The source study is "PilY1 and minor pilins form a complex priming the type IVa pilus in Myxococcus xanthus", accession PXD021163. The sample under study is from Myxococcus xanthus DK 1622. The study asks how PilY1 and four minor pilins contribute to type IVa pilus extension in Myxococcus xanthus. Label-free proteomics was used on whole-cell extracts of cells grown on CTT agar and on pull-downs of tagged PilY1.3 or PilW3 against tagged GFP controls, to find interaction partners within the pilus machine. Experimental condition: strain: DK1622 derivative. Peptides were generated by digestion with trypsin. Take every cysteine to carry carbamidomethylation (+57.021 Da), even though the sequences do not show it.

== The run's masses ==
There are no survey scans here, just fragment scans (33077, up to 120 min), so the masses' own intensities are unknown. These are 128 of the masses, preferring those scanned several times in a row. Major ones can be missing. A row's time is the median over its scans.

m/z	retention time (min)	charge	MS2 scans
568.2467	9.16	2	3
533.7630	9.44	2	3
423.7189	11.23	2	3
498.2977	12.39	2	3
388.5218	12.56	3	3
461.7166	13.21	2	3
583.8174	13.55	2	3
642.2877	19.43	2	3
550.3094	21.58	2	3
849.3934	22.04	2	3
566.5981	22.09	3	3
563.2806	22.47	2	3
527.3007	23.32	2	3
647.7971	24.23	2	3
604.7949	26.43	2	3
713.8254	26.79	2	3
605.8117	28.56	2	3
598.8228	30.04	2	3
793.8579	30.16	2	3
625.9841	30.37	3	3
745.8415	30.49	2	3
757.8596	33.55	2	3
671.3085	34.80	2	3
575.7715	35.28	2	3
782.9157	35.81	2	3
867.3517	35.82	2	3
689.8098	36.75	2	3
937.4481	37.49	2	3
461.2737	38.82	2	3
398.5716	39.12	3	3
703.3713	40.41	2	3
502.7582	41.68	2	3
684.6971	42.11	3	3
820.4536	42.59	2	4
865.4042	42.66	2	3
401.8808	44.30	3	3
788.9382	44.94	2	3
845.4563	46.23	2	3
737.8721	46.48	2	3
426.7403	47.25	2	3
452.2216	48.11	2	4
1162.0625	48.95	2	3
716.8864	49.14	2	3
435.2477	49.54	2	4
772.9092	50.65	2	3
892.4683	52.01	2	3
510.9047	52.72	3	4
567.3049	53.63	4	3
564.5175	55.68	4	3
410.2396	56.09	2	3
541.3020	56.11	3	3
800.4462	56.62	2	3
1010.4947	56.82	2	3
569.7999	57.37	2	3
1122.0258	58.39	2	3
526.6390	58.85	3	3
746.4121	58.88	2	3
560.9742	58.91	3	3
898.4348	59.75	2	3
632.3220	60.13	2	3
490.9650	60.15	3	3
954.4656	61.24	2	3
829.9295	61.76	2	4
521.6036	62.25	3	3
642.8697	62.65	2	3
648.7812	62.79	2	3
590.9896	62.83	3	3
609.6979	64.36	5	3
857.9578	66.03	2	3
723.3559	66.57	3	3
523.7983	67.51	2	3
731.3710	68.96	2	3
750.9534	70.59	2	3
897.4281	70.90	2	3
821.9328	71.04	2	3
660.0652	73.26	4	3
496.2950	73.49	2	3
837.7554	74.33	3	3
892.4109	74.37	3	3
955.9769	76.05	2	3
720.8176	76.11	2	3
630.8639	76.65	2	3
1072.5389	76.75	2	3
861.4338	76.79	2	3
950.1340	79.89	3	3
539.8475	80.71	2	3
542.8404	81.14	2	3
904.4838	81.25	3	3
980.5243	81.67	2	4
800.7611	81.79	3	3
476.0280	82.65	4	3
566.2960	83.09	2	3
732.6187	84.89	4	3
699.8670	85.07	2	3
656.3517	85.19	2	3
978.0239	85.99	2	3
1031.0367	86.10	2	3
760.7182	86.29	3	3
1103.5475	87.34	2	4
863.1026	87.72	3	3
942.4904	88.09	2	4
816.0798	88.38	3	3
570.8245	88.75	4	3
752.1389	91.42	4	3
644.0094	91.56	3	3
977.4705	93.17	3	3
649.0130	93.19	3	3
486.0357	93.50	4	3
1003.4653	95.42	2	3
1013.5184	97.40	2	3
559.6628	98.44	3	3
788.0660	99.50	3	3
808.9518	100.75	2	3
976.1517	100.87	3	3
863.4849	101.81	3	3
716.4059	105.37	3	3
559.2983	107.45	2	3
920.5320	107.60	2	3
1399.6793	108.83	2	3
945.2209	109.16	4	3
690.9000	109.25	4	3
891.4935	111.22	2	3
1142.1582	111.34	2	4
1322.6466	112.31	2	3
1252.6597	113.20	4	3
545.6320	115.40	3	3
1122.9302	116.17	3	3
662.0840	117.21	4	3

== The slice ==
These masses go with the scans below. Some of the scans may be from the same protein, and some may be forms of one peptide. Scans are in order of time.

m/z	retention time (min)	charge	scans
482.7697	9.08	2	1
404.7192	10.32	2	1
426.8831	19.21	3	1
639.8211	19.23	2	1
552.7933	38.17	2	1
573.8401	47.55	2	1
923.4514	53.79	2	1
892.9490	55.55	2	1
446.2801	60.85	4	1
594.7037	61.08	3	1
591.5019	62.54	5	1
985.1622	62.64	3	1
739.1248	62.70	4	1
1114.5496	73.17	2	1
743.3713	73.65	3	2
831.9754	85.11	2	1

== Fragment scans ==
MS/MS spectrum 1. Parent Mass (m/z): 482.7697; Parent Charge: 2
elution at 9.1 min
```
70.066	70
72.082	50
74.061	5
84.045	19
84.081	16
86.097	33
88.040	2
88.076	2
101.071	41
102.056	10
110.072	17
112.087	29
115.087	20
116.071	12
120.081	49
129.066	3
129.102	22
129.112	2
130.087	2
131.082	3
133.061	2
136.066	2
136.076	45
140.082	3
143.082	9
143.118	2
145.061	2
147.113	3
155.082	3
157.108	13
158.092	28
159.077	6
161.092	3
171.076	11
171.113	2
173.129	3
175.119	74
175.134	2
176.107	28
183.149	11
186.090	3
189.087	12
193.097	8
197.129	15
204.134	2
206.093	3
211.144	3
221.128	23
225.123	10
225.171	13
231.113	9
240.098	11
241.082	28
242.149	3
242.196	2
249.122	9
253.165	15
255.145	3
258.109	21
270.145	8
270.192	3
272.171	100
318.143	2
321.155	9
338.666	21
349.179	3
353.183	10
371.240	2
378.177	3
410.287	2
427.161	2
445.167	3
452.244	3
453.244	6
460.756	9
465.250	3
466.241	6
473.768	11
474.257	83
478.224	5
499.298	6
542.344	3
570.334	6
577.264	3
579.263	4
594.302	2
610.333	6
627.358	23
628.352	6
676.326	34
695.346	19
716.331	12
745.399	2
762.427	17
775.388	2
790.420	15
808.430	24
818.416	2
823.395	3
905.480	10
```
Labelled peaks:
- 175.119: y1+ +R
- 466.241: y4+ +AGY
- 594.302: y5+ +Q
- 695.346: y6+ +T
- 808.430: y7+ +L
- 270.192: b2+ +RL
- 371.240: b3+ +T
- 499.298: b4+ +Q
- 570.334: b5+ +A
- 627.358: b6+ +G
- 790.420: b7+ +Y
- 157.108: y1-H2O+
- 158.092: y1-NH3+
- 321.155: y2-NH3+
- 378.177: y3-NH3+
- 253.165: b2-NH3+
- 610.333: b6-NH3+
- 129.112: a1+
- 242.196: a2+
- 542.344: a5+
- 762.427: a7+
- 473.768: parent-H2O++
- 474.257: parent-NH3++
- 74.061: Imm-T
- 84.045: Imm-Q-NH3
- 86.097: Imm-L/I
- 101.071: Imm-Q
- 112.087: Imm-R-NH3
- 136.076: Imm-Y
Likeliest peptide: RLTQAGYR
Confidence: 0.99
Source protein: M18 family aminopeptidase (MXAN_2382, Q1D9S1)

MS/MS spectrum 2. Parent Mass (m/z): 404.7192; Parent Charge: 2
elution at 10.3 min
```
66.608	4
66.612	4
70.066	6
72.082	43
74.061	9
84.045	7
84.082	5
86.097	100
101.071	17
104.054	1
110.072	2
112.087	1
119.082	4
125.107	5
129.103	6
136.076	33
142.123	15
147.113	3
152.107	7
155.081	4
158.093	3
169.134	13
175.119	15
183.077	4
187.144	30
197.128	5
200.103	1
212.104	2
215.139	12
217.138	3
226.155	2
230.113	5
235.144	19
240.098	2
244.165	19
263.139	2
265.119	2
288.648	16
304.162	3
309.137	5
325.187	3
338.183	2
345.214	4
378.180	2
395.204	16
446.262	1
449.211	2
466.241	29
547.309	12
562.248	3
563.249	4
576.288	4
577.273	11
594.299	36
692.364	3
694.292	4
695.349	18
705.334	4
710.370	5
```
Compared with scan 1, the neutral mass is about 156.10 Da lighter. Recurring here: scan 1's y1+, y4+, y5+ and y6+. Shifted by that mass: that scan's b3+ to 215.139 (b2+ here).
Labelled peaks:
- 175.119: y1+ +R
- 338.183: y2+ +Y
- 395.204: y3+ +G
- 466.241: y4+ +A
- 594.299: y5+ +Q
- 695.349: y6+ +T
- 215.139: b2+ +LT
- 158.093: y1-NH3+
- 378.180: y3-NH3+
- 449.211: y4-NH3+
- 577.273: y5-NH3+
- 197.128: b2-H2O+
- 325.187: b3-H2O+
- 187.144: a2+
- 200.103: internal-QA
- 212.104: internal-TQ-H2O
- 230.113: internal-TQ
- 74.061: Imm-T
- 84.045: Imm-Q-NH3
- 86.097: Imm-L/I
- 101.071: Imm-Q
- 112.087: Imm-R-NH3
- 136.076: Imm-Y
Likeliest peptide: LTQAGYR
Confidence: 0.99
Source protein: M18 family aminopeptidase (MXAN_2382, Q1D9S1)
Probable second peptide in the scan: VYTTTPK/2 at m/z 405.22, with y1+ 147.113, y2+ 244.165, b2+ 263.139, y3+ 345.214, y4+ 446.262, y5+ 547.309, y6+ 710.370

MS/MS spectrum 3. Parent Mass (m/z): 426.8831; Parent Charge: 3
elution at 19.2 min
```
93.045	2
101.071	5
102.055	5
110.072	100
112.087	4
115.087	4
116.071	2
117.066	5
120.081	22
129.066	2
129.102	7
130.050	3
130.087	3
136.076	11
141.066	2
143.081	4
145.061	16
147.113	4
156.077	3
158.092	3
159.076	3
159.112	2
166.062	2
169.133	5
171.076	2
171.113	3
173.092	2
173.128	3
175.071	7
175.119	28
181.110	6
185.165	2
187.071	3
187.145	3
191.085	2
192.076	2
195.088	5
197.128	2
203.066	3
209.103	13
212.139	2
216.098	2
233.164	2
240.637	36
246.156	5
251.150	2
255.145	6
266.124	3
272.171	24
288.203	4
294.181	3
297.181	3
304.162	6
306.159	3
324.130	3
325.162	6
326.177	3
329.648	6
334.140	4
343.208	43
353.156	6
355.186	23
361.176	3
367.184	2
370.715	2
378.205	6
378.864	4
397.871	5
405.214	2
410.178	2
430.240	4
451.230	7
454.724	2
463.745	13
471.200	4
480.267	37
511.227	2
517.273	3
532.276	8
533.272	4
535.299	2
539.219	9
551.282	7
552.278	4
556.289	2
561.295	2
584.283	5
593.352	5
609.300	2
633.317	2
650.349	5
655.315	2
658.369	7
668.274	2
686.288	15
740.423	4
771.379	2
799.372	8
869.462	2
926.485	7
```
Labelled peaks:
- 175.119: y1+ +R
- 272.171: y2+ +P
- 343.208: y3+ +A
- 480.267: y4+ +H
- 240.637: y4++
- 593.352: y5+ +L
- 297.181: y5++
- 740.423: y6+ +F
- 370.715: y6++
- 869.462: y7+ +E
- 926.485: y8+ +G
- 463.745: y8++
- 532.276: y9++ +H
- 355.186: y9+++
- 378.864: y10+++ +A
- 397.871: y11+++ +G
- 145.061: b2+ +SG
- 216.098: b3+ +A
- 353.156: b4+ +H
- 410.178: b5+ +G
- 539.219: b6+ +E
- 686.288: b7+ +F
- 799.372: b8+ +L
- 158.092: y1-NH3+
- 255.145: y2-NH3+
- 668.274: b7-H2O+
- 117.066: a2+
- 325.162: a4+
- 511.227: a6+
- 771.379: a8+
- 101.071: internal-GA-CO
- 129.066: internal-GA
- 159.076: internal-GE-CO
- 181.110: internal-AH-CO
- 187.071: internal-GE
- 195.088: internal-HG
- 209.103: internal-AH
- 251.150: internal-LH
- 266.124: internal-GAH
- 306.159: internal-HAP
- 324.130: internal-HGE
- 334.140: internal-GEF
- 471.200: internal-HGEF
- 102.055: Imm-E
- 110.072: Imm-H
- 112.087: Imm-R-NH3
- 120.081: Imm-F
Likeliest peptide: SGAHGEFLHAPR
Confidence: 0.99
Source protein: M18 family aminopeptidase (MXAN_2382, Q1D9S1)

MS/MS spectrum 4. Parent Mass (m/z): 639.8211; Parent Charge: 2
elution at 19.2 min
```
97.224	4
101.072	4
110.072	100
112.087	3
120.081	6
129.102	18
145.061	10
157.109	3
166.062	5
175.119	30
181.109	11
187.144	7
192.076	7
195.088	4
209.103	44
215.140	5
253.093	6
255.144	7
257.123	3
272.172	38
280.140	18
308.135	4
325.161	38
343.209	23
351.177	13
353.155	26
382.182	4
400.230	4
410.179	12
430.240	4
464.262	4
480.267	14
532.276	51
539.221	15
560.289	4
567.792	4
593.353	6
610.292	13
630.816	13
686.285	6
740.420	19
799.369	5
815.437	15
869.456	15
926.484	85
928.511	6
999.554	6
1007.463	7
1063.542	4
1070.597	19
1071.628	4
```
Same neutral mass as scan 3, at another charge and at about the same time. Shared peaks include that scan's y2+, y3+, y4+, y5+, y6+, y7+, y8+ and y9++.
Labelled peaks:
- 175.119: y1+ +R
- 272.172: y2+ +P
- 343.209: y3+ +A
- 480.267: y4+ +H
- 593.353: y5+ +L
- 740.420: y6+ +F
- 869.456: y7+ +E
- 926.484: y8+ +G
- 1063.542: y9+ +H
- 532.276: y9++
- 567.792: y10++ +A
- 145.061: b2+ +SG
- 353.155: b4+ +AH
- 410.179: b5+ +G
- 539.221: b6+ +E
- 686.285: b7+ +F
- 799.369: b8+ +L
- 1007.463: b10+ +HA
- 157.109: y1-H2O+
- 255.144: y2-NH3+
- 325.161: a4+
- 382.182: a5+
- 630.816: parent-H2O++
- 181.109: internal-AH-CO
- 195.088: internal-HG
- 209.103: internal-AH
- 110.072: Imm-H
- 112.087: Imm-R-NH3
- 120.081: Imm-F
Likeliest peptide: SGAHGEFLHAPR
Confidence: 0.99
Source protein: M18 family aminopeptidase (MXAN_2382, Q1D9S1)

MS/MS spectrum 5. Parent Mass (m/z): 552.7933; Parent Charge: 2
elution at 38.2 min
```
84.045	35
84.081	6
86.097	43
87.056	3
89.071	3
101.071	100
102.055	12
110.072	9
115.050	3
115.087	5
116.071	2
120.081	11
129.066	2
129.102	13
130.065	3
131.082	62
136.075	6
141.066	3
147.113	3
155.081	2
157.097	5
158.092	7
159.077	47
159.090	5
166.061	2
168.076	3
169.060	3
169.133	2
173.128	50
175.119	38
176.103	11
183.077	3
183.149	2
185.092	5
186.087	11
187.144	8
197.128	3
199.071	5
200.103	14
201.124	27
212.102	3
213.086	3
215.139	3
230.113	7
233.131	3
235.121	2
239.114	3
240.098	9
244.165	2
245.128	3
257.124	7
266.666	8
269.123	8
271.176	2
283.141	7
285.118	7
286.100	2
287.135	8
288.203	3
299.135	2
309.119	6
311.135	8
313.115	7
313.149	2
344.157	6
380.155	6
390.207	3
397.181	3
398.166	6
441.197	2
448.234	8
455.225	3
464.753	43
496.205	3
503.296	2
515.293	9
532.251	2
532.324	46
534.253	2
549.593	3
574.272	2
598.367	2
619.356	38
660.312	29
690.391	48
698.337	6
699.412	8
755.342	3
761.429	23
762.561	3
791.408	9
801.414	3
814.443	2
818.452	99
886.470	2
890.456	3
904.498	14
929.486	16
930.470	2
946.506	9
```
Labelled peaks:
- 175.119: y1+ +R
- 288.203: y2+ +L
- 532.324: y4+ +PF
- 619.356: y5+ +S
- 690.391: y6+ +A
- 761.429: y7+ +A
- 818.452: y8+ +G
- 946.506: y9+ +Q
- 159.077: b2+ +SA
- 287.135: b3+ +Q
- 344.157: b4+ +G
- 930.470: b10+
- 158.092: y1-NH3+
- 271.176: y2-NH3+
- 515.293: y4-NH3+
- 929.486: y9-NH3+
- 464.753: y9-H2O++
- 141.066: b2-H2O+
- 269.123: b3-H2O+
- 397.181: b5-H2O+
- 398.166: b5-NH3+
- 131.082: a2+
- 129.066: internal-GA
- 157.097: internal-SP-CO
- 185.092: internal-SP
- 186.087: internal-QG
- 200.103: internal-AQ
- 212.102: internal-AAS-H2O
- 230.113: internal-AAS
- 245.128: internal-PF
- 257.124: internal-AQG
- 84.045: Imm-Q-NH3
- 86.097: Imm-L/I
- 101.071: Imm-Q
- 120.081: Imm-F
Likeliest peptide: SAQGAASPFLR
Confidence: 0.99
Source protein: M18 family aminopeptidase (MXAN_2382, Q1D9S1)

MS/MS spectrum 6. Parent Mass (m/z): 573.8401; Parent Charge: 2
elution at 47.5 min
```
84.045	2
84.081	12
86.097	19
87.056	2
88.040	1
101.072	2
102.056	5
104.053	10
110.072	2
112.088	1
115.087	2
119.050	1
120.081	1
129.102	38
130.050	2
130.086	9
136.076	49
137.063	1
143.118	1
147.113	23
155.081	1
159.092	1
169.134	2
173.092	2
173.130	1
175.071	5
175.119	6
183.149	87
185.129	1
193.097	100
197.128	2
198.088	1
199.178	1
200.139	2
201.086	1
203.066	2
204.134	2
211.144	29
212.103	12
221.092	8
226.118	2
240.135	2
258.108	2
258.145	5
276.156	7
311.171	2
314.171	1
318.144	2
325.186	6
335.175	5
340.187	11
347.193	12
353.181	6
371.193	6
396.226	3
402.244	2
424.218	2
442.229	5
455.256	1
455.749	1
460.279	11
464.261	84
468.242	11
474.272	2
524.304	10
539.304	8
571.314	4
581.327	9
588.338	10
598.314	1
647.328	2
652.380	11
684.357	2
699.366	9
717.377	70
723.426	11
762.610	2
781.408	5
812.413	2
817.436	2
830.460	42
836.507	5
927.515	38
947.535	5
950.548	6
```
Labelled peaks:
- 175.119: y1+ +R
- 402.244: y3+ +LN
- 539.304: y4+ +H
- 652.380: y5+ +I
- 723.426: y6+ +A
- 836.507: y7+ +L
- 950.548: y8+ +N
- 524.304: y9++ +P
- 197.128: b2+ +VP
- 311.171: b3+ +N
- 169.134: a2+
- 86.097: Imm-L/I
- 87.056: Imm-N
- 110.072: Imm-H
- 112.088: Imm-R-NH3
Likeliest peptide: VPNLAIHLNR
Confidence: 0.90
Source protein: M18 family aminopeptidase (MXAN_2382, Q1D9S1)
Probable second peptide in the scan: GYPIEQLAEK/2 at m/z 574.30, with y1+ 147.113, b2+ 221.092, y2+ 276.156, b3+ 318.144, y3+ 347.193, y4+ 460.279, y6+ 717.377, y7+ 830.460, y8+ 927.515

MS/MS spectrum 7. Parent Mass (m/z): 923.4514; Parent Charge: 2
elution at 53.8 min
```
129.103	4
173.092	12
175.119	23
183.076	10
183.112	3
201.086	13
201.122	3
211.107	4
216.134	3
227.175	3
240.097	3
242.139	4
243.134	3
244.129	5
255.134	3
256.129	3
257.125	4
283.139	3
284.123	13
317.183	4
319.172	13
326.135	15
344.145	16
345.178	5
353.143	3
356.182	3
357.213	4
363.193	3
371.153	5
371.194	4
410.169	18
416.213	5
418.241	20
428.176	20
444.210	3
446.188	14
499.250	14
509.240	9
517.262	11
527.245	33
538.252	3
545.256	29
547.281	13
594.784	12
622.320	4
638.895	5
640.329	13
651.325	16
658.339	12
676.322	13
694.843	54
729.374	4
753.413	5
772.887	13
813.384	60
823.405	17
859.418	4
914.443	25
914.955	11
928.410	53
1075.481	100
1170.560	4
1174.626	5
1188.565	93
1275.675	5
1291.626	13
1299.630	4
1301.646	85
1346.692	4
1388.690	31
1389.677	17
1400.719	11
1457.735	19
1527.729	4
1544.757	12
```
Labelled peaks:
- 175.119: y1+ +R
- 319.172: y3+ +GS
- 418.241: y4+ +V
- 547.281: y5+ +E
- 676.322: y6+ +E
- 813.384: y7+ +H
- 928.410: y8+ +D
- 1075.481: y9+ +F
- 1188.565: y10+ +L
- 594.784: y10++
- 1301.646: y11+ +I
- 651.325: y11++
- 1400.719: y12+ +V
- 1457.735: y13+ +G
- 729.374: y13++
- 1544.757: y14+ +S
- 772.887: y14++
- 823.405: y15++ +T
- 201.086: b2+ +EA
- 446.188: b5+ +TSG
- 545.256: b6+ +V
- 658.339: b7+ +I
- 1170.560: b11+
- 1299.630: b12+ +E
- 1527.729: b14+ +EV
- 183.076: b2-H2O+
- 284.123: b3-H2O+
- 371.153: b4-H2O+
- 428.176: b5-H2O+
- 527.245: b6-H2O+
- 640.329: b7-H2O+
- 753.413: b8-H2O+
- 173.092: a2+
- 517.262: a6+
- 914.443: parent-H2O++
- 227.175: internal-IL
- 244.129: internal-SGV
- 345.178: internal-TSGV
- 357.213: internal-SGVI
Likeliest peptide: EATSGVILFDHEEVGSR
Confidence: 0.99
Source protein: M18 family aminopeptidase (MXAN_2382, Q1D9S1)

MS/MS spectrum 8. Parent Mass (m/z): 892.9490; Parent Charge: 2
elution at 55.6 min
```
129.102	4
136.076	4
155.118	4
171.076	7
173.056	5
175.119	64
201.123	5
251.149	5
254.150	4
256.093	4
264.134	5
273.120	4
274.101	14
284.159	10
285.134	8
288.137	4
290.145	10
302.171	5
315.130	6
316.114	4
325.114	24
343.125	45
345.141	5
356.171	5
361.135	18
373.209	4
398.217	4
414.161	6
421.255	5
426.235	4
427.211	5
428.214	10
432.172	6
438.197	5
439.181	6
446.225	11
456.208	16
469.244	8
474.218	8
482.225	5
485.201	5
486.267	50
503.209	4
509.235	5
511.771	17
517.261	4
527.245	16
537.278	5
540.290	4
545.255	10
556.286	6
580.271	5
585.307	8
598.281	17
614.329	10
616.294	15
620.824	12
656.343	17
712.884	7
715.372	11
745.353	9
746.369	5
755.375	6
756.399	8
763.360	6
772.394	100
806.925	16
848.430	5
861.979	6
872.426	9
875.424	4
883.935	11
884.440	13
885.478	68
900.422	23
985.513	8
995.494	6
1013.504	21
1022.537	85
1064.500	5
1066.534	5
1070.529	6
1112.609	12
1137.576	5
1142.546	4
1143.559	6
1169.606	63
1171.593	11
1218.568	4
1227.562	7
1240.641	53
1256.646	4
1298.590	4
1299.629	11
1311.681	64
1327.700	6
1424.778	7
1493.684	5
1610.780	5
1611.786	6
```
Labelled peaks:
- 175.119: y1+ +R
- 290.145: y2+ +D
- 486.267: y4+ +PV
- 614.329: y5+ +Q
- 715.372: y6+ +T
- 772.394: y7+ +G
- 885.478: y8+ +L
- 1022.537: y9+ +H
- 511.771: y9++
- 1169.606: y10+ +F
- 585.307: y10++
- 1240.641: y11+ +A
- 620.824: y11++
- 1311.681: y12+ +A
- 656.343: y12++
- 712.884: y13++ +I
- 756.399: y14++ +S
- 806.925: y15++ +T
- 173.056: b2+ +GD
- 274.101: b3+ +T
- 361.135: b4+ +S
- 474.218: b5+ +I
- 545.255: b6+ +A
- 616.294: b7+ +A
- 763.360: b8+ +F
- 900.422: b9+ +H
- 1013.504: b10+ +L
- 1070.529: b11+ +G
- 1299.629: b13+ +TQ
- 1610.780: b16+ +PVD
- 273.120: y2-NH3+
- 469.244: y4-NH3+
- 256.093: b3-H2O+
- 343.125: b4-H2O+
- 456.208: b5-H2O+
- 527.245: b6-H2O+
- 598.281: b7-H2O+
- 745.353: b8-H2O+
- 995.494: b10-H2O+
- 446.225: a5+
- 517.261: a6+
- 872.426: a9+
- 985.513: a10+
- 884.440: parent-NH3++
- 201.123: internal-SI
- 251.149: internal-HL
- 284.159: internal-TSI-H2O
- 285.134: internal-FH
- 302.171: internal-TSI
- 356.171: internal-AFH
- 373.209: internal-TSIA
- 398.217: internal-FHL
- 426.235: internal-TQPV
- 427.211: internal-AAFH
- 1611.786: b16+ isotope
Likeliest peptide: GDTSIAAFHLGTQPVDR
Confidence: 0.99
Source protein: M18 family aminopeptidase (MXAN_2382, Q1D9S1)

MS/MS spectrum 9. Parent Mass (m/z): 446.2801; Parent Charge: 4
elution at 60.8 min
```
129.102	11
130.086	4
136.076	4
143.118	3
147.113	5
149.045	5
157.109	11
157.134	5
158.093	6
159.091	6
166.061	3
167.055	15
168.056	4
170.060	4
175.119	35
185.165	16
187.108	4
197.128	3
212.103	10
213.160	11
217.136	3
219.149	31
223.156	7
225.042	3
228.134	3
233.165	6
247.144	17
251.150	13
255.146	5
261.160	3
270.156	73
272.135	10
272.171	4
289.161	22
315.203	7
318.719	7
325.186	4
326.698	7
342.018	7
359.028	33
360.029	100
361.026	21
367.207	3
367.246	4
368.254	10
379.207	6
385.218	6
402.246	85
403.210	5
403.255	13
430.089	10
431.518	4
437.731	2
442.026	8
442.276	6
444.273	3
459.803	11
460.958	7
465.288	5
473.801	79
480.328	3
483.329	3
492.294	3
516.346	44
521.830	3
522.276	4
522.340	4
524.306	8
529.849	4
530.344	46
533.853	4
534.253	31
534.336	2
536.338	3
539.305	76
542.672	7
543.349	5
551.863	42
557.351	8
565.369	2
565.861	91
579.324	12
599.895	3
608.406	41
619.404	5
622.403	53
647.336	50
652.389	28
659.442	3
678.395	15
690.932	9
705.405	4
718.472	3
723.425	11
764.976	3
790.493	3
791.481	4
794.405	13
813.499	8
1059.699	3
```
Against scan 6, this peptide measures about 635.43 Da heavier. The peaks in common include that scan's y1+, y3+, y4+, y5+, y6+ and y9++.
Labelled peaks:
- 175.119: y1+ +R
- 289.161: y2+ +N
- 402.246: y3+ +L
- 539.305: y4+ +H
- 270.156: y4++
- 652.389: y5+ +I
- 326.698: y5++
- 723.425: y6+ +A
- 524.306: y9++ +PNL
- 764.976: y13++
- 813.499: y14++ +P
- 542.672: y14+++
- 367.246: b3+ +RPL
- 480.328: b4+ +L
- 318.719: b5++ +R
- 368.254: b6++ +V
- 473.801: b8++ +PN
- 530.344: b9++ +L
- 565.861: b10++ +A
- 622.403: b11++ +I
- 690.932: b12++ +H
- 460.958: b12+++
- 157.109: y1-H2O+
- 158.093: y1-NH3+
- 272.135: y2-NH3+
- 385.218: y3-NH3+
- 522.276: y4-NH3+
- 619.404: b5-NH3+
- 718.472: b6-NH3+
- 465.288: b8-NH3++
- 521.830: b9-NH3++
- 557.351: b10-NH3++
- 442.026: parent-NH3++++
- 197.128: internal-VP
- 212.103: internal-PN
- 223.156: internal-IH-CO
- 228.134: internal-NL
- 251.150: internal-IH
- 325.186: internal-PNL
- 442.276: parent-NH3++++ isotope
Likeliest peptide: RPLLRVPNLAIHLNR
Confidence: 0.99
Source protein: M18 family aminopeptidase (MXAN_2382, Q1D9S1)
Probable second peptide in the scan: VFIMMPR/2 at m/z 447.24, with b2+ 247.144, y2+ 272.171, y3+ 403.210, y4+ 534.253, y5+ 647.336, y6+ 794.405

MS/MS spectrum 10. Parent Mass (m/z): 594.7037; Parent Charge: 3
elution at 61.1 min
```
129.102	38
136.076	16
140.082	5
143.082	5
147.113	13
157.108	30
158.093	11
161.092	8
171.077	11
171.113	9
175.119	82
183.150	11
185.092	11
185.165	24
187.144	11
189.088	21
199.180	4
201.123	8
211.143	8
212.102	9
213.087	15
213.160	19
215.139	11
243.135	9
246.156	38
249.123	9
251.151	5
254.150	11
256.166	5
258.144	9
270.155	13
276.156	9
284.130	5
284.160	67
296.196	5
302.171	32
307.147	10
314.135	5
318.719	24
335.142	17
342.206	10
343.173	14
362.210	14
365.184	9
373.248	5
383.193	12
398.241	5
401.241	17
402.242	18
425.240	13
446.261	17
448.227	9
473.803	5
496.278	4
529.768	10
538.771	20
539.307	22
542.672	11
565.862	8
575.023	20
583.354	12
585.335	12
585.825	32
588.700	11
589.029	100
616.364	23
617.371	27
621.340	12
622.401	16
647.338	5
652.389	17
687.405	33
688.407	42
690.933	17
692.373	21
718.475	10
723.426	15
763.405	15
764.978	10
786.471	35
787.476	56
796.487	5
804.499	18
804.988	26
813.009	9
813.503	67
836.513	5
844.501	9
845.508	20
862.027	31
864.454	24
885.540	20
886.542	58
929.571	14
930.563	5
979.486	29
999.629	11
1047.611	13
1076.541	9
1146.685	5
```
Same neutral mass as scan 9, at another charge and at about the same time. The peaks in common include that scan's y3+, y4+, y4++, y5+, y6+, y13++, y14++ and y14+++.
Labelled peaks:
- 175.119: y1+ +R
- 402.242: y3+ +LN
- 539.307: y4+ +H
- 270.155: y4++
- 652.389: y5+ +I
- 723.426: y6+ +A
- 362.210: y6++
- 836.513: y7+ +L
- 1047.611: y9+ +PN
- 1146.685: y10+ +V
- 764.978: y13++ +LLR
- 813.503: y14++ +P
- 542.672: y14+++
- 318.719: b5++
- 473.803: b8++ +VPN
- 565.862: b10++ +LA
- 622.401: b11++ +I
- 690.933: b12++ +H
- 804.499: b14++ +LN
- 157.108: y1-H2O+
- 158.093: y1-NH3+
- 804.988: y14-NH3++
- 718.475: b6-NH3+
- 929.571: b8-NH3+
- 588.700: parent-H2O+++
- 589.029: parent-NH3+++
Likeliest peptide: RPLLRVPNLAIHLNR
Confidence: 0.99
Source protein: M18 family aminopeptidase (MXAN_2382, Q1D9S1)
Probable second peptide in the scan: STIVVAGIGIEK/2 at m/z 593.86, with y1+ 147.113, b2+ 189.088, y2+ 276.156, b3+ 302.171, b4+ 401.241, y4+ 446.261, y6+ 616.364, y7+ 687.405, y8+ 786.471, y9+ 885.540

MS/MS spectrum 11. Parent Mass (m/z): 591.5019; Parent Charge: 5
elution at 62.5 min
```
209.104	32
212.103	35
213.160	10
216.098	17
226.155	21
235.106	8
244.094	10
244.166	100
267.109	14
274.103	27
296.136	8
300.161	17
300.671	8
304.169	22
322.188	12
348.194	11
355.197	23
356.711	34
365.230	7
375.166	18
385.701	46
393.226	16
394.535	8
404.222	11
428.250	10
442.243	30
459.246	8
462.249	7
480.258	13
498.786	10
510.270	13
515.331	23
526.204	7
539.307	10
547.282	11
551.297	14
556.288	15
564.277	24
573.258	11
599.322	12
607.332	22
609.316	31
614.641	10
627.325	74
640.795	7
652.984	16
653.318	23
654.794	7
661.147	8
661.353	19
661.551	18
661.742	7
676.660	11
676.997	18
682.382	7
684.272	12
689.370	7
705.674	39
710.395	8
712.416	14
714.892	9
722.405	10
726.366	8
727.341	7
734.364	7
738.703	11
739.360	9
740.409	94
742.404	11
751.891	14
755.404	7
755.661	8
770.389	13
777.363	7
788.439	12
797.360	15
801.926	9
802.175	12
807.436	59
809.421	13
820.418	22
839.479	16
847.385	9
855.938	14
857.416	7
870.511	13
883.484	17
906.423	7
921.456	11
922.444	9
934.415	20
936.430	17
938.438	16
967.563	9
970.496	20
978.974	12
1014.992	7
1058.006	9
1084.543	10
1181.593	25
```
Labelled peaks:
- 244.166: y2+ +PK
- 510.270: y4+ +HE
- 807.436: y7+ +PSL
- 404.222: y7++
- 970.496: y8+ +Y
- 1084.543: y9+ +N
- 1181.593: y10+ +P
- 394.535: y10+++
- 751.891: y13++ +AIH
- 820.418: y14++ +H
- 547.282: y14+++
- 855.938: y15++ +A
- 921.456: y16++ +M
- 614.641: y16+++
- 978.974: y17++ +D
- 652.984: y17+++
- 676.660: y18+++ +A
- 1058.006: y19++ +S
- 705.674: y19+++
- 738.703: y20+++ +V
- 393.226: b4+
- 480.258: b5+ +S
- 627.325: b6+ +F
- 740.409: b7+ +L
- 839.479: b8+ +V
- 226.155: y2-H2O+
- 355.197: y3-H2O+
- 462.249: b5-H2O+
- 609.316: b6-H2O+
- 722.405: b7-H2O+
- 809.421: b16-H2O++
- 365.230: a4+
- 712.416: a7+
- 209.104: internal-AH
- 212.103: internal-PN
- 213.160: internal-LV
- 235.106: internal-SF
- 267.109: internal-HE
- 274.103: internal-SAD
- 296.136: internal-AHS
- 322.188: internal-IAH
- 348.194: internal-SFL
- 375.166: internal-PNY
- 459.246: internal-HAIH
- 564.277: internal-PSLHE
- 653.318: y17+++ isotope
- 676.997: y18+++ isotope
Likeliest peptide: AIAHSFLVSADMAHAIHPNYPSLHEPK
Confidence: 0.99
Source protein: M18 family aminopeptidase (MXAN_2382, Q1D9S1)

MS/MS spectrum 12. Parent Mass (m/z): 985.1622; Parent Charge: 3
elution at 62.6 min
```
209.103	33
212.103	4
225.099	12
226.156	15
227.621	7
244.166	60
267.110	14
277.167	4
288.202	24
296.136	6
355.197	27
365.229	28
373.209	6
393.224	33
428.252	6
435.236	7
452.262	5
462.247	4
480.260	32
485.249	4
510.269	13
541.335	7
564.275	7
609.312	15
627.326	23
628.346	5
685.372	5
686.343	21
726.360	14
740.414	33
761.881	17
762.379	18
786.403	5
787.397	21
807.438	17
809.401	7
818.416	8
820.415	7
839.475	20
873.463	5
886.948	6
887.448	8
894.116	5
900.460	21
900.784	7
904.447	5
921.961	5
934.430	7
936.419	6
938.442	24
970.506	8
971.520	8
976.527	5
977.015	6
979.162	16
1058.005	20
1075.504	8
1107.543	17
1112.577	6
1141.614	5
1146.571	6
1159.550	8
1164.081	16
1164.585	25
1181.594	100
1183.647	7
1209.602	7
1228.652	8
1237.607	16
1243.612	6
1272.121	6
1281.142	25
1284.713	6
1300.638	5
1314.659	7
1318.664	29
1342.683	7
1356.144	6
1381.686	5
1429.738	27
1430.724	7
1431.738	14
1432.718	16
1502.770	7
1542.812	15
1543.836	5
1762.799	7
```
The same neutral mass as scan 11, at another charge and at about the same time. Shared peaks include scan 11's b8+, y2+, y4+, y7+, y8+, y10+, y14++ and y19++.
Labelled peaks:
- 244.166: y2+ +PK
- 373.209: y3+ +E
- 510.269: y4+ +H
- 807.438: y7+ +PSL
- 970.506: y8+ +Y
- 1181.594: y10+ +PN
- 1318.664: y11+ +H
- 1431.738: y12+ +I
- 1502.770: y13+ +A
- 820.415: y14++ +H
- 1058.005: y19++
- 1107.543: y20++ +V
- 1164.081: y21++ +L
- 1237.607: y22++ +F
- 1281.142: y23++ +S
- 393.224: b4+
- 480.260: b5+ +S
- 627.326: b6+ +F
- 740.414: b7+ +L
- 839.475: b8+ +V
- 1112.577: b11+ +SAD
- 1243.612: b12+ +M
- 1314.659: b13+ +A
- 726.360: b14++ +H
- 761.881: b15++ +A
- 818.416: b16++ +I
- 886.948: b17++ +H
- 226.156: y2-H2O+
- 355.197: y3-H2O+
- 1164.585: y10-NH3+
- 1300.638: y11-H2O+
- 1272.121: y23-H2O++
- 1432.718: y26-H2O++
- 462.247: b5-H2O+
- 609.312: b6-H2O+
- 809.401: b16-H2O++
- 365.229: a4+
- 452.262: a5+
- 979.162: parent-H2O+++
- 209.103: internal-AH
- 212.103: internal-PN
- 225.099: internal-HS
- 267.110: internal-HE
- 296.136: internal-AHS
- 435.236: internal-PSLH
- 485.249: internal-HSFL
- 564.275: internal-PSLHE
- 762.379: b15++ isotope
- 887.448: b17++ isotope
Likeliest peptide: AIAHSFLVSADMAHAIHPNYPSLHEPK
Confidence: 0.99
Source protein: M18 family aminopeptidase (MXAN_2382, Q1D9S1)

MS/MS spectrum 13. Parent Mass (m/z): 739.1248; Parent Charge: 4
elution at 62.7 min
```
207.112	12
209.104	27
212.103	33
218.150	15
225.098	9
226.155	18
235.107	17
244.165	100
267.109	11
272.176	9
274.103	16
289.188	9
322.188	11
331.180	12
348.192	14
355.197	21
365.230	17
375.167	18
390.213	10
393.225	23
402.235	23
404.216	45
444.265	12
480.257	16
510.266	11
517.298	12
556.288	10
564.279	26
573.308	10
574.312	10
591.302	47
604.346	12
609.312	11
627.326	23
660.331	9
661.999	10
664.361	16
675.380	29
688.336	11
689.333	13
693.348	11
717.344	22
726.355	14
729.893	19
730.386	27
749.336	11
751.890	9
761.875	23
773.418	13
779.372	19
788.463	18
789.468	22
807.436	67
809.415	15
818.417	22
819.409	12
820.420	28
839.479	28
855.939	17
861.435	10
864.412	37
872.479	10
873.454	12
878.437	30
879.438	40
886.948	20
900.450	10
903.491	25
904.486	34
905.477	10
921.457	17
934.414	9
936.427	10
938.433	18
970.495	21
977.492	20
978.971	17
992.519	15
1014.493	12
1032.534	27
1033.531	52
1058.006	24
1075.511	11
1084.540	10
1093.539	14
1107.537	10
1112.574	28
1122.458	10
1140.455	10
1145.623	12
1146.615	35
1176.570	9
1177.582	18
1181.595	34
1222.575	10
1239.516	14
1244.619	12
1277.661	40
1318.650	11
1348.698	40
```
The same neutral mass as scan 11, at another charge and at about the same time. The peaks in common include that scan's y9+, y10+, y13++, y14++, y15++, y16++, y17++ and y19++.
Labelled peaks:
- 244.165: y2+ +PK
- 510.266: y4+ +HE
- 807.436: y7+ +PSL
- 404.216: y7++
- 970.495: y8+ +Y
- 1084.540: y9+ +N
- 1181.595: y10+ +P
- 591.302: y10++
- 1318.650: y11+ +H
- 751.890: y13++ +AI
- 820.420: y14++ +H
- 855.939: y15++ +A
- 921.457: y16++ +M
- 978.971: y17++ +D
- 1014.493: y18++ +A
- 1058.006: y19++ +S
- 1107.537: y20++ +V
- 393.225: b4+
- 480.257: b5+ +S
- 627.326: b6+ +F
- 839.479: b8+ +LV
- 1112.574: b11+ +SAD
- 726.355: b14++ +MAH
- 761.875: b15++ +A
- 818.417: b16++ +I
- 886.948: b17++ +H
- 661.999: b19+++ +PN
- 226.155: y2-H2O+
- 355.197: y3-H2O+
- 693.348: y6-NH3+
- 609.312: b6-H2O+
- 809.415: b16-H2O++
- 365.230: a4+
- 274.103: internal-SAD
- 322.188: internal-IAH
- 348.192: internal-SFL
- 375.167: internal-PNY
- 564.279: internal-PSLHE
Likeliest peptide: AIAHSFLVSADMAHAIHPNYPSLHEPK
Confidence: 0.99
Source protein: M18 family aminopeptidase (MXAN_2382, Q1D9S1)
Probable second peptide in the scan: KAMLEDIATLTGGR/2 at m/z 738.40, with b3+ 331.180, b4+ 444.265, b5+ 573.308, y7+ 675.380, b6+ 688.336, y8+ 788.463, y9+ 903.491, y10+ 1032.534

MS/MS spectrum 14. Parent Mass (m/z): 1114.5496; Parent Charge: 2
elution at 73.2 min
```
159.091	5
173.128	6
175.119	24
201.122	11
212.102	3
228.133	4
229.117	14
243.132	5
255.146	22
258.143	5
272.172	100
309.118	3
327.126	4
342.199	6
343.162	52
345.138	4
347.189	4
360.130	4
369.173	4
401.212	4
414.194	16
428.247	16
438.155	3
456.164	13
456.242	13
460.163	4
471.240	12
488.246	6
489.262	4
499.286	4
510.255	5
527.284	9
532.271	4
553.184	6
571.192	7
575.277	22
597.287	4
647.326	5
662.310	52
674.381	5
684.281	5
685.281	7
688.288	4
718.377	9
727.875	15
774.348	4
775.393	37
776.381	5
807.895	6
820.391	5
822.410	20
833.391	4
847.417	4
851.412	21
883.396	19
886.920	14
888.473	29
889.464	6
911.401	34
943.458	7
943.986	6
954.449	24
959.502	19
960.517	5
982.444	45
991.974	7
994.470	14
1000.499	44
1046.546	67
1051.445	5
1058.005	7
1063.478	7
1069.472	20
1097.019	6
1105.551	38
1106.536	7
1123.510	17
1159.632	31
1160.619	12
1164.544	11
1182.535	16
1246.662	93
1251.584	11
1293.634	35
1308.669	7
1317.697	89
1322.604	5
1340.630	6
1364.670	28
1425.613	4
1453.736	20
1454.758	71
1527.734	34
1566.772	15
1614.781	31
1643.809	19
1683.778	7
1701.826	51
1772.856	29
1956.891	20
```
Labelled peaks:
- 175.119: y1+ +R
- 272.172: y2+ +P
- 401.212: y3+ +E
- 488.246: y4+ +S
- 575.277: y5+ +S
- 662.310: y6+ +S
- 775.393: y7+ +L
- 888.473: y8+ +L
- 959.502: y9+ +A
- 1046.546: y10+ +S
- 1159.632: y11+ +L
- 1246.662: y12+ +S
- 1317.697: y13+ +A
- 1454.758: y14+ +H
- 727.875: y14++
- 1614.781: y15+ +C
- 807.895: y15++
- 1701.826: y16+ +S
- 851.412: y16++
- 1772.856: y17+ +A
- 886.920: y17++
- 943.458: y18++ +L
- 1000.499: y19++ +N
- 1058.005: y20++ +D
- 229.117: b2+ +LD
- 343.162: b3+ +N
- 456.242: b4+ +L
- 527.284: b5+ +A
- 774.348: b7+ +SC
- 911.401: b8+ +H
- 982.444: b9+ +A
- 1069.472: b10+ +S
- 1182.535: b11+ +L
- 1340.630: b13+ +SA
- 1453.736: b14+ +L
- 1566.772: b15+ +L
- 255.146: y2-NH3+
- 991.974: y19-NH3++
- 510.255: b5-NH3+
- 597.287: b6-NH3+
- 1051.445: b10-H2O+
- 1164.544: b11-H2O+
- 1251.584: b12-H2O+
- 1322.604: b13-H2O+
- 201.122: a2+
- 428.247: a4+
- 499.286: a5+
- 954.449: a9+
- 1105.551: parent-H2O++
- 228.133: internal-NL
- 456.164: internal-ASCH
Likeliest peptide: LDNLASCHASLSALLSSSEPR
Confidence: 0.99
Source protein: M18 family aminopeptidase (MXAN_2382, Q1D9S1)
Probable second peptide in the scan: ENTEDIYAGIEFEAGTAAAEK/2 at m/z 1115.01, with b3+ 345.138, y8+ 718.377, y9+ 847.417, y13+ 1293.634, y14+ 1364.670, y15+ 1527.734

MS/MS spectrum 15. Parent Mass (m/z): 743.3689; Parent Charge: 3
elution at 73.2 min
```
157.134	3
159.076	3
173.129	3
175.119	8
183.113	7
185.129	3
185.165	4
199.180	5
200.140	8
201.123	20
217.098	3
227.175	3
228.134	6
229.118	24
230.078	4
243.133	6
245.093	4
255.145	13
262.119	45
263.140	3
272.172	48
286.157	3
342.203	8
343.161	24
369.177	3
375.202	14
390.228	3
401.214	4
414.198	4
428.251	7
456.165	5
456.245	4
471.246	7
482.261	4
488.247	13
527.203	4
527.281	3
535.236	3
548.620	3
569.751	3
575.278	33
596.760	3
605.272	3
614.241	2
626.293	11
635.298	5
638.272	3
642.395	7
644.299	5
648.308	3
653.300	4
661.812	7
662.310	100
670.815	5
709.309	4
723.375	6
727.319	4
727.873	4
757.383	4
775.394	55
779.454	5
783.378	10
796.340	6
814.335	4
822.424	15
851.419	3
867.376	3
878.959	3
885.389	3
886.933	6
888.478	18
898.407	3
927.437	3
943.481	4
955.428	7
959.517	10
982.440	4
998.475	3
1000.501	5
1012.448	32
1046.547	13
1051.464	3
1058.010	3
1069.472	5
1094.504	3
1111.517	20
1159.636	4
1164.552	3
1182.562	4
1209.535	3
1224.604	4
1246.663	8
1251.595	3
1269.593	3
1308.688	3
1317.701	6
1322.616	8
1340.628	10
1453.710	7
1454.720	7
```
The same neutral mass as scan 14, at another charge and at about the same time. Recurring here: scan 14's y10+, y11+, y12+, y13+, y16++, y17++, y19++ and y20++.
Labelled peaks:
- 175.119: y1+ +R
- 272.172: y2+ +P
- 401.214: y3+ +E
- 488.247: y4+ +S
- 575.278: y5+ +S
- 662.310: y6+ +S
- 775.394: y7+ +L
- 888.478: y8+ +L
- 959.517: y9+ +A
- 1046.547: y10+ +S
- 1159.636: y11+ +L
- 1246.663: y12+ +S
- 1317.701: y13+ +A
- 851.419: y16++ +SCH
- 886.933: y17++ +A
- 943.481: y18++ +L
- 1000.501: y19++ +N
- 1058.010: y20++ +D
- 229.118: b2+ +LD
- 343.161: b3+ +N
- 456.245: b4+ +L
- 527.281: b5+ +A
- 982.440: b9+
- 1069.472: b10+ +S
- 535.236: b10++
- 1182.562: b11+ +L
- 1269.593: b12+ +S
- 635.298: b12++
- 1340.628: b13+ +A
- 670.815: b13++
- 1453.710: b14+ +L
- 255.145: y2-NH3+
- 644.299: y6-H2O+
- 757.383: y7-H2O+
- 1051.464: b10-H2O+
- 1164.552: b11-H2O+
- 626.293: b12-H2O++
- 1322.616: b13-H2O+
- 661.812: b13-H2O++
- 201.123: a2+
- 428.251: a4+
- 157.134: internal-LA-CO
- 159.076: internal-AS
- 185.129: internal-LA
- 199.180: internal-LL-CO
- 200.140: internal-NL-CO
- 227.175: internal-LL
- 228.134: internal-NL
- 230.078: internal-DN
- 414.198: internal-DNLA
- 456.165: internal-ASCH
- 1454.720: b14+ isotope
Likeliest peptide: LDNLASCHASLSALLSSSEPR
Confidence: 0.99
Source protein: M18 family aminopeptidase (MXAN_2382, Q1D9S1)
Probable second peptide in the scan: FNIVGGDGQFFER/2 at m/z 743.36, with b2+ 262.119, b3+ 375.202, y6+ 783.378, y7+ 898.407, y8+ 955.428, y9+ 1012.448, y10+ 1111.517, y11+ 1224.604

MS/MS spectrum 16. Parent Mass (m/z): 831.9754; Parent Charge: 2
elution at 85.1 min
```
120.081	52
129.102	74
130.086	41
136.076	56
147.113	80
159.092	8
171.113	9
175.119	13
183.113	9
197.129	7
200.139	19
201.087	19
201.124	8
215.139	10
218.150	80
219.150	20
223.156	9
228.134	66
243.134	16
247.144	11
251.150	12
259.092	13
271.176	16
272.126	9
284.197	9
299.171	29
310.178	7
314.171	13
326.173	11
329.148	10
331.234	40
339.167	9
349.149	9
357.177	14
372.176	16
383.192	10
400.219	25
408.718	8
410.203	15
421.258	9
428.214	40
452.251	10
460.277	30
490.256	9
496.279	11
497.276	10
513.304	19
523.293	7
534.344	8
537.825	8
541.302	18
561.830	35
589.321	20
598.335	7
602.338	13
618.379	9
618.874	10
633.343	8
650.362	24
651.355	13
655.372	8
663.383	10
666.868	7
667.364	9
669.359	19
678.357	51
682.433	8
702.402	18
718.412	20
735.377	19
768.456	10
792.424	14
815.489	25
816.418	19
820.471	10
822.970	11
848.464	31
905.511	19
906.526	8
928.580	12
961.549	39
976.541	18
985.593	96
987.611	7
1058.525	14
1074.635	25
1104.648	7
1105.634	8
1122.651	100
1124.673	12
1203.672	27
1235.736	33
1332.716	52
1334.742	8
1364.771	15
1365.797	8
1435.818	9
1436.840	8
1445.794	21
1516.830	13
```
Labelled peaks:
- 147.113: y1+ +K
- 218.150: y2+ +A
- 331.234: y3+ +L
- 460.277: y4+ +E
- 589.321: y5+ +E
- 702.402: y6+ +L
- 815.489: y7+ +L
- 928.580: y8+ +L
- 985.593: y9+ +G
- 1122.651: y10+ +H
- 561.830: y10++
- 1235.736: y11+ +L
- 618.379: y11++
- 1364.771: y12+ +E
- 1435.818: y13+ +A
- 718.412: y13++
- 228.134: b3+ +AGV
- 299.171: b4+ +A
- 428.214: b5+ +E
- 541.302: b6+ +L
- 678.357: b7+ +H
- 735.377: b8+ +G
- 848.464: b9+ +L
- 961.549: b10+ +L
- 1074.635: b11+ +L
- 537.825: b11++
- 1203.672: b12+ +E
- 602.338: b12++
- 1332.716: b13+ +E
- 666.868: b13++
- 1445.794: b14+ +L
- 1516.830: b15+ +A
- 129.102: y1-H2O+
- 130.086: y1-NH3+
- 201.124: y2-NH3+
- 1104.648: y10-H2O+
- 1105.634: y10-NH3+
- 410.203: b5-H2O+
- 523.293: b6-H2O+
- 200.139: a3+
- 271.176: a4+
- 400.219: a5+
- 513.304: a6+
- 650.362: a7+
- 820.471: a9+
- 822.970: parent-H2O++
- 171.113: internal-VA
- 201.087: internal-AE
- 215.139: internal-EL-CO
- 223.156: internal-LH-CO
- 243.134: internal-EL
- 251.150: internal-LH
- 259.092: internal-EE
- 284.197: internal-GLL
- 314.171: internal-AEL
- 357.177: internal-GVAE
- 372.176: internal-LEE
- 421.258: internal-LHGL
- 667.364: b13++ isotope
Likeliest peptide: AGVAELHGLLLEELAK
Confidence: 0.99
Source protein: M18 family aminopeptidase (MXAN_2382, Q1D9S1)

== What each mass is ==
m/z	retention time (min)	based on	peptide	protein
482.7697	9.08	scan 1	RLTQAGYR	M18 family aminopeptidase (Q1D9S1)
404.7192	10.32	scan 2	LTQAGYR	M18 family aminopeptidase (Q1D9S1)
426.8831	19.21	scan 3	SGAHGEFLHAPR	M18 family aminopeptidase (Q1D9S1)
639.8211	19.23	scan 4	SGAHGEFLHAPR	M18 family aminopeptidase (Q1D9S1)
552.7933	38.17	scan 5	SAQGAASPFLR	M18 family aminopeptidase (Q1D9S1)
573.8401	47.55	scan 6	VPNLAIHLNR	M18 family aminopeptidase (Q1D9S1)
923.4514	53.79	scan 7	EATSGVILFDHEEVGSR	M18 family aminopeptidase (Q1D9S1)
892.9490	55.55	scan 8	GDTSIAAFHLGTQPVDR	M18 family aminopeptidase (Q1D9S1)
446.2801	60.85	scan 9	RPLLRVPNLAIHLNR	M18 family aminopeptidase (Q1D9S1)
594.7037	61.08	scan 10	RPLLRVPNLAIHLNR	M18 family aminopeptidase (Q1D9S1)
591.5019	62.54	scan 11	AIAHSFLVSADMAHAIHPNYPSLHEPK	M18 family aminopeptidase (Q1D9S1)
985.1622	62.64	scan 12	AIAHSFLVSADMAHAIHPNYPSLHEPK	M18 family aminopeptidase (Q1D9S1)
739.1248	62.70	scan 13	AIAHSFLVSADMAHAIHPNYPSLHEPK	M18 family aminopeptidase (Q1D9S1)
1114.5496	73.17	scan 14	LDNLASCHASLSALLSSSEPR	M18 family aminopeptidase (Q1D9S1)
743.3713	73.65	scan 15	LDNLASCHASLSALLSSSEPR	M18 family aminopeptidase (Q1D9S1)
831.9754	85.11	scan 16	AGVAELHGLLLEELAK	M18 family aminopeptidase (Q1D9S1)

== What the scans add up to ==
- Scans 1, 2, 3, 4, 5, 6, 7, 8, 9, 10, 11, 12, 13, 14, 15 and 16: 11 peptides of M18 family aminopeptidase (MXAN_2382, Q1D9S1). These scans cover residues 46-53, 74-90, 162-176, 200-215, 241-301 and 322-348 of its 450 residues.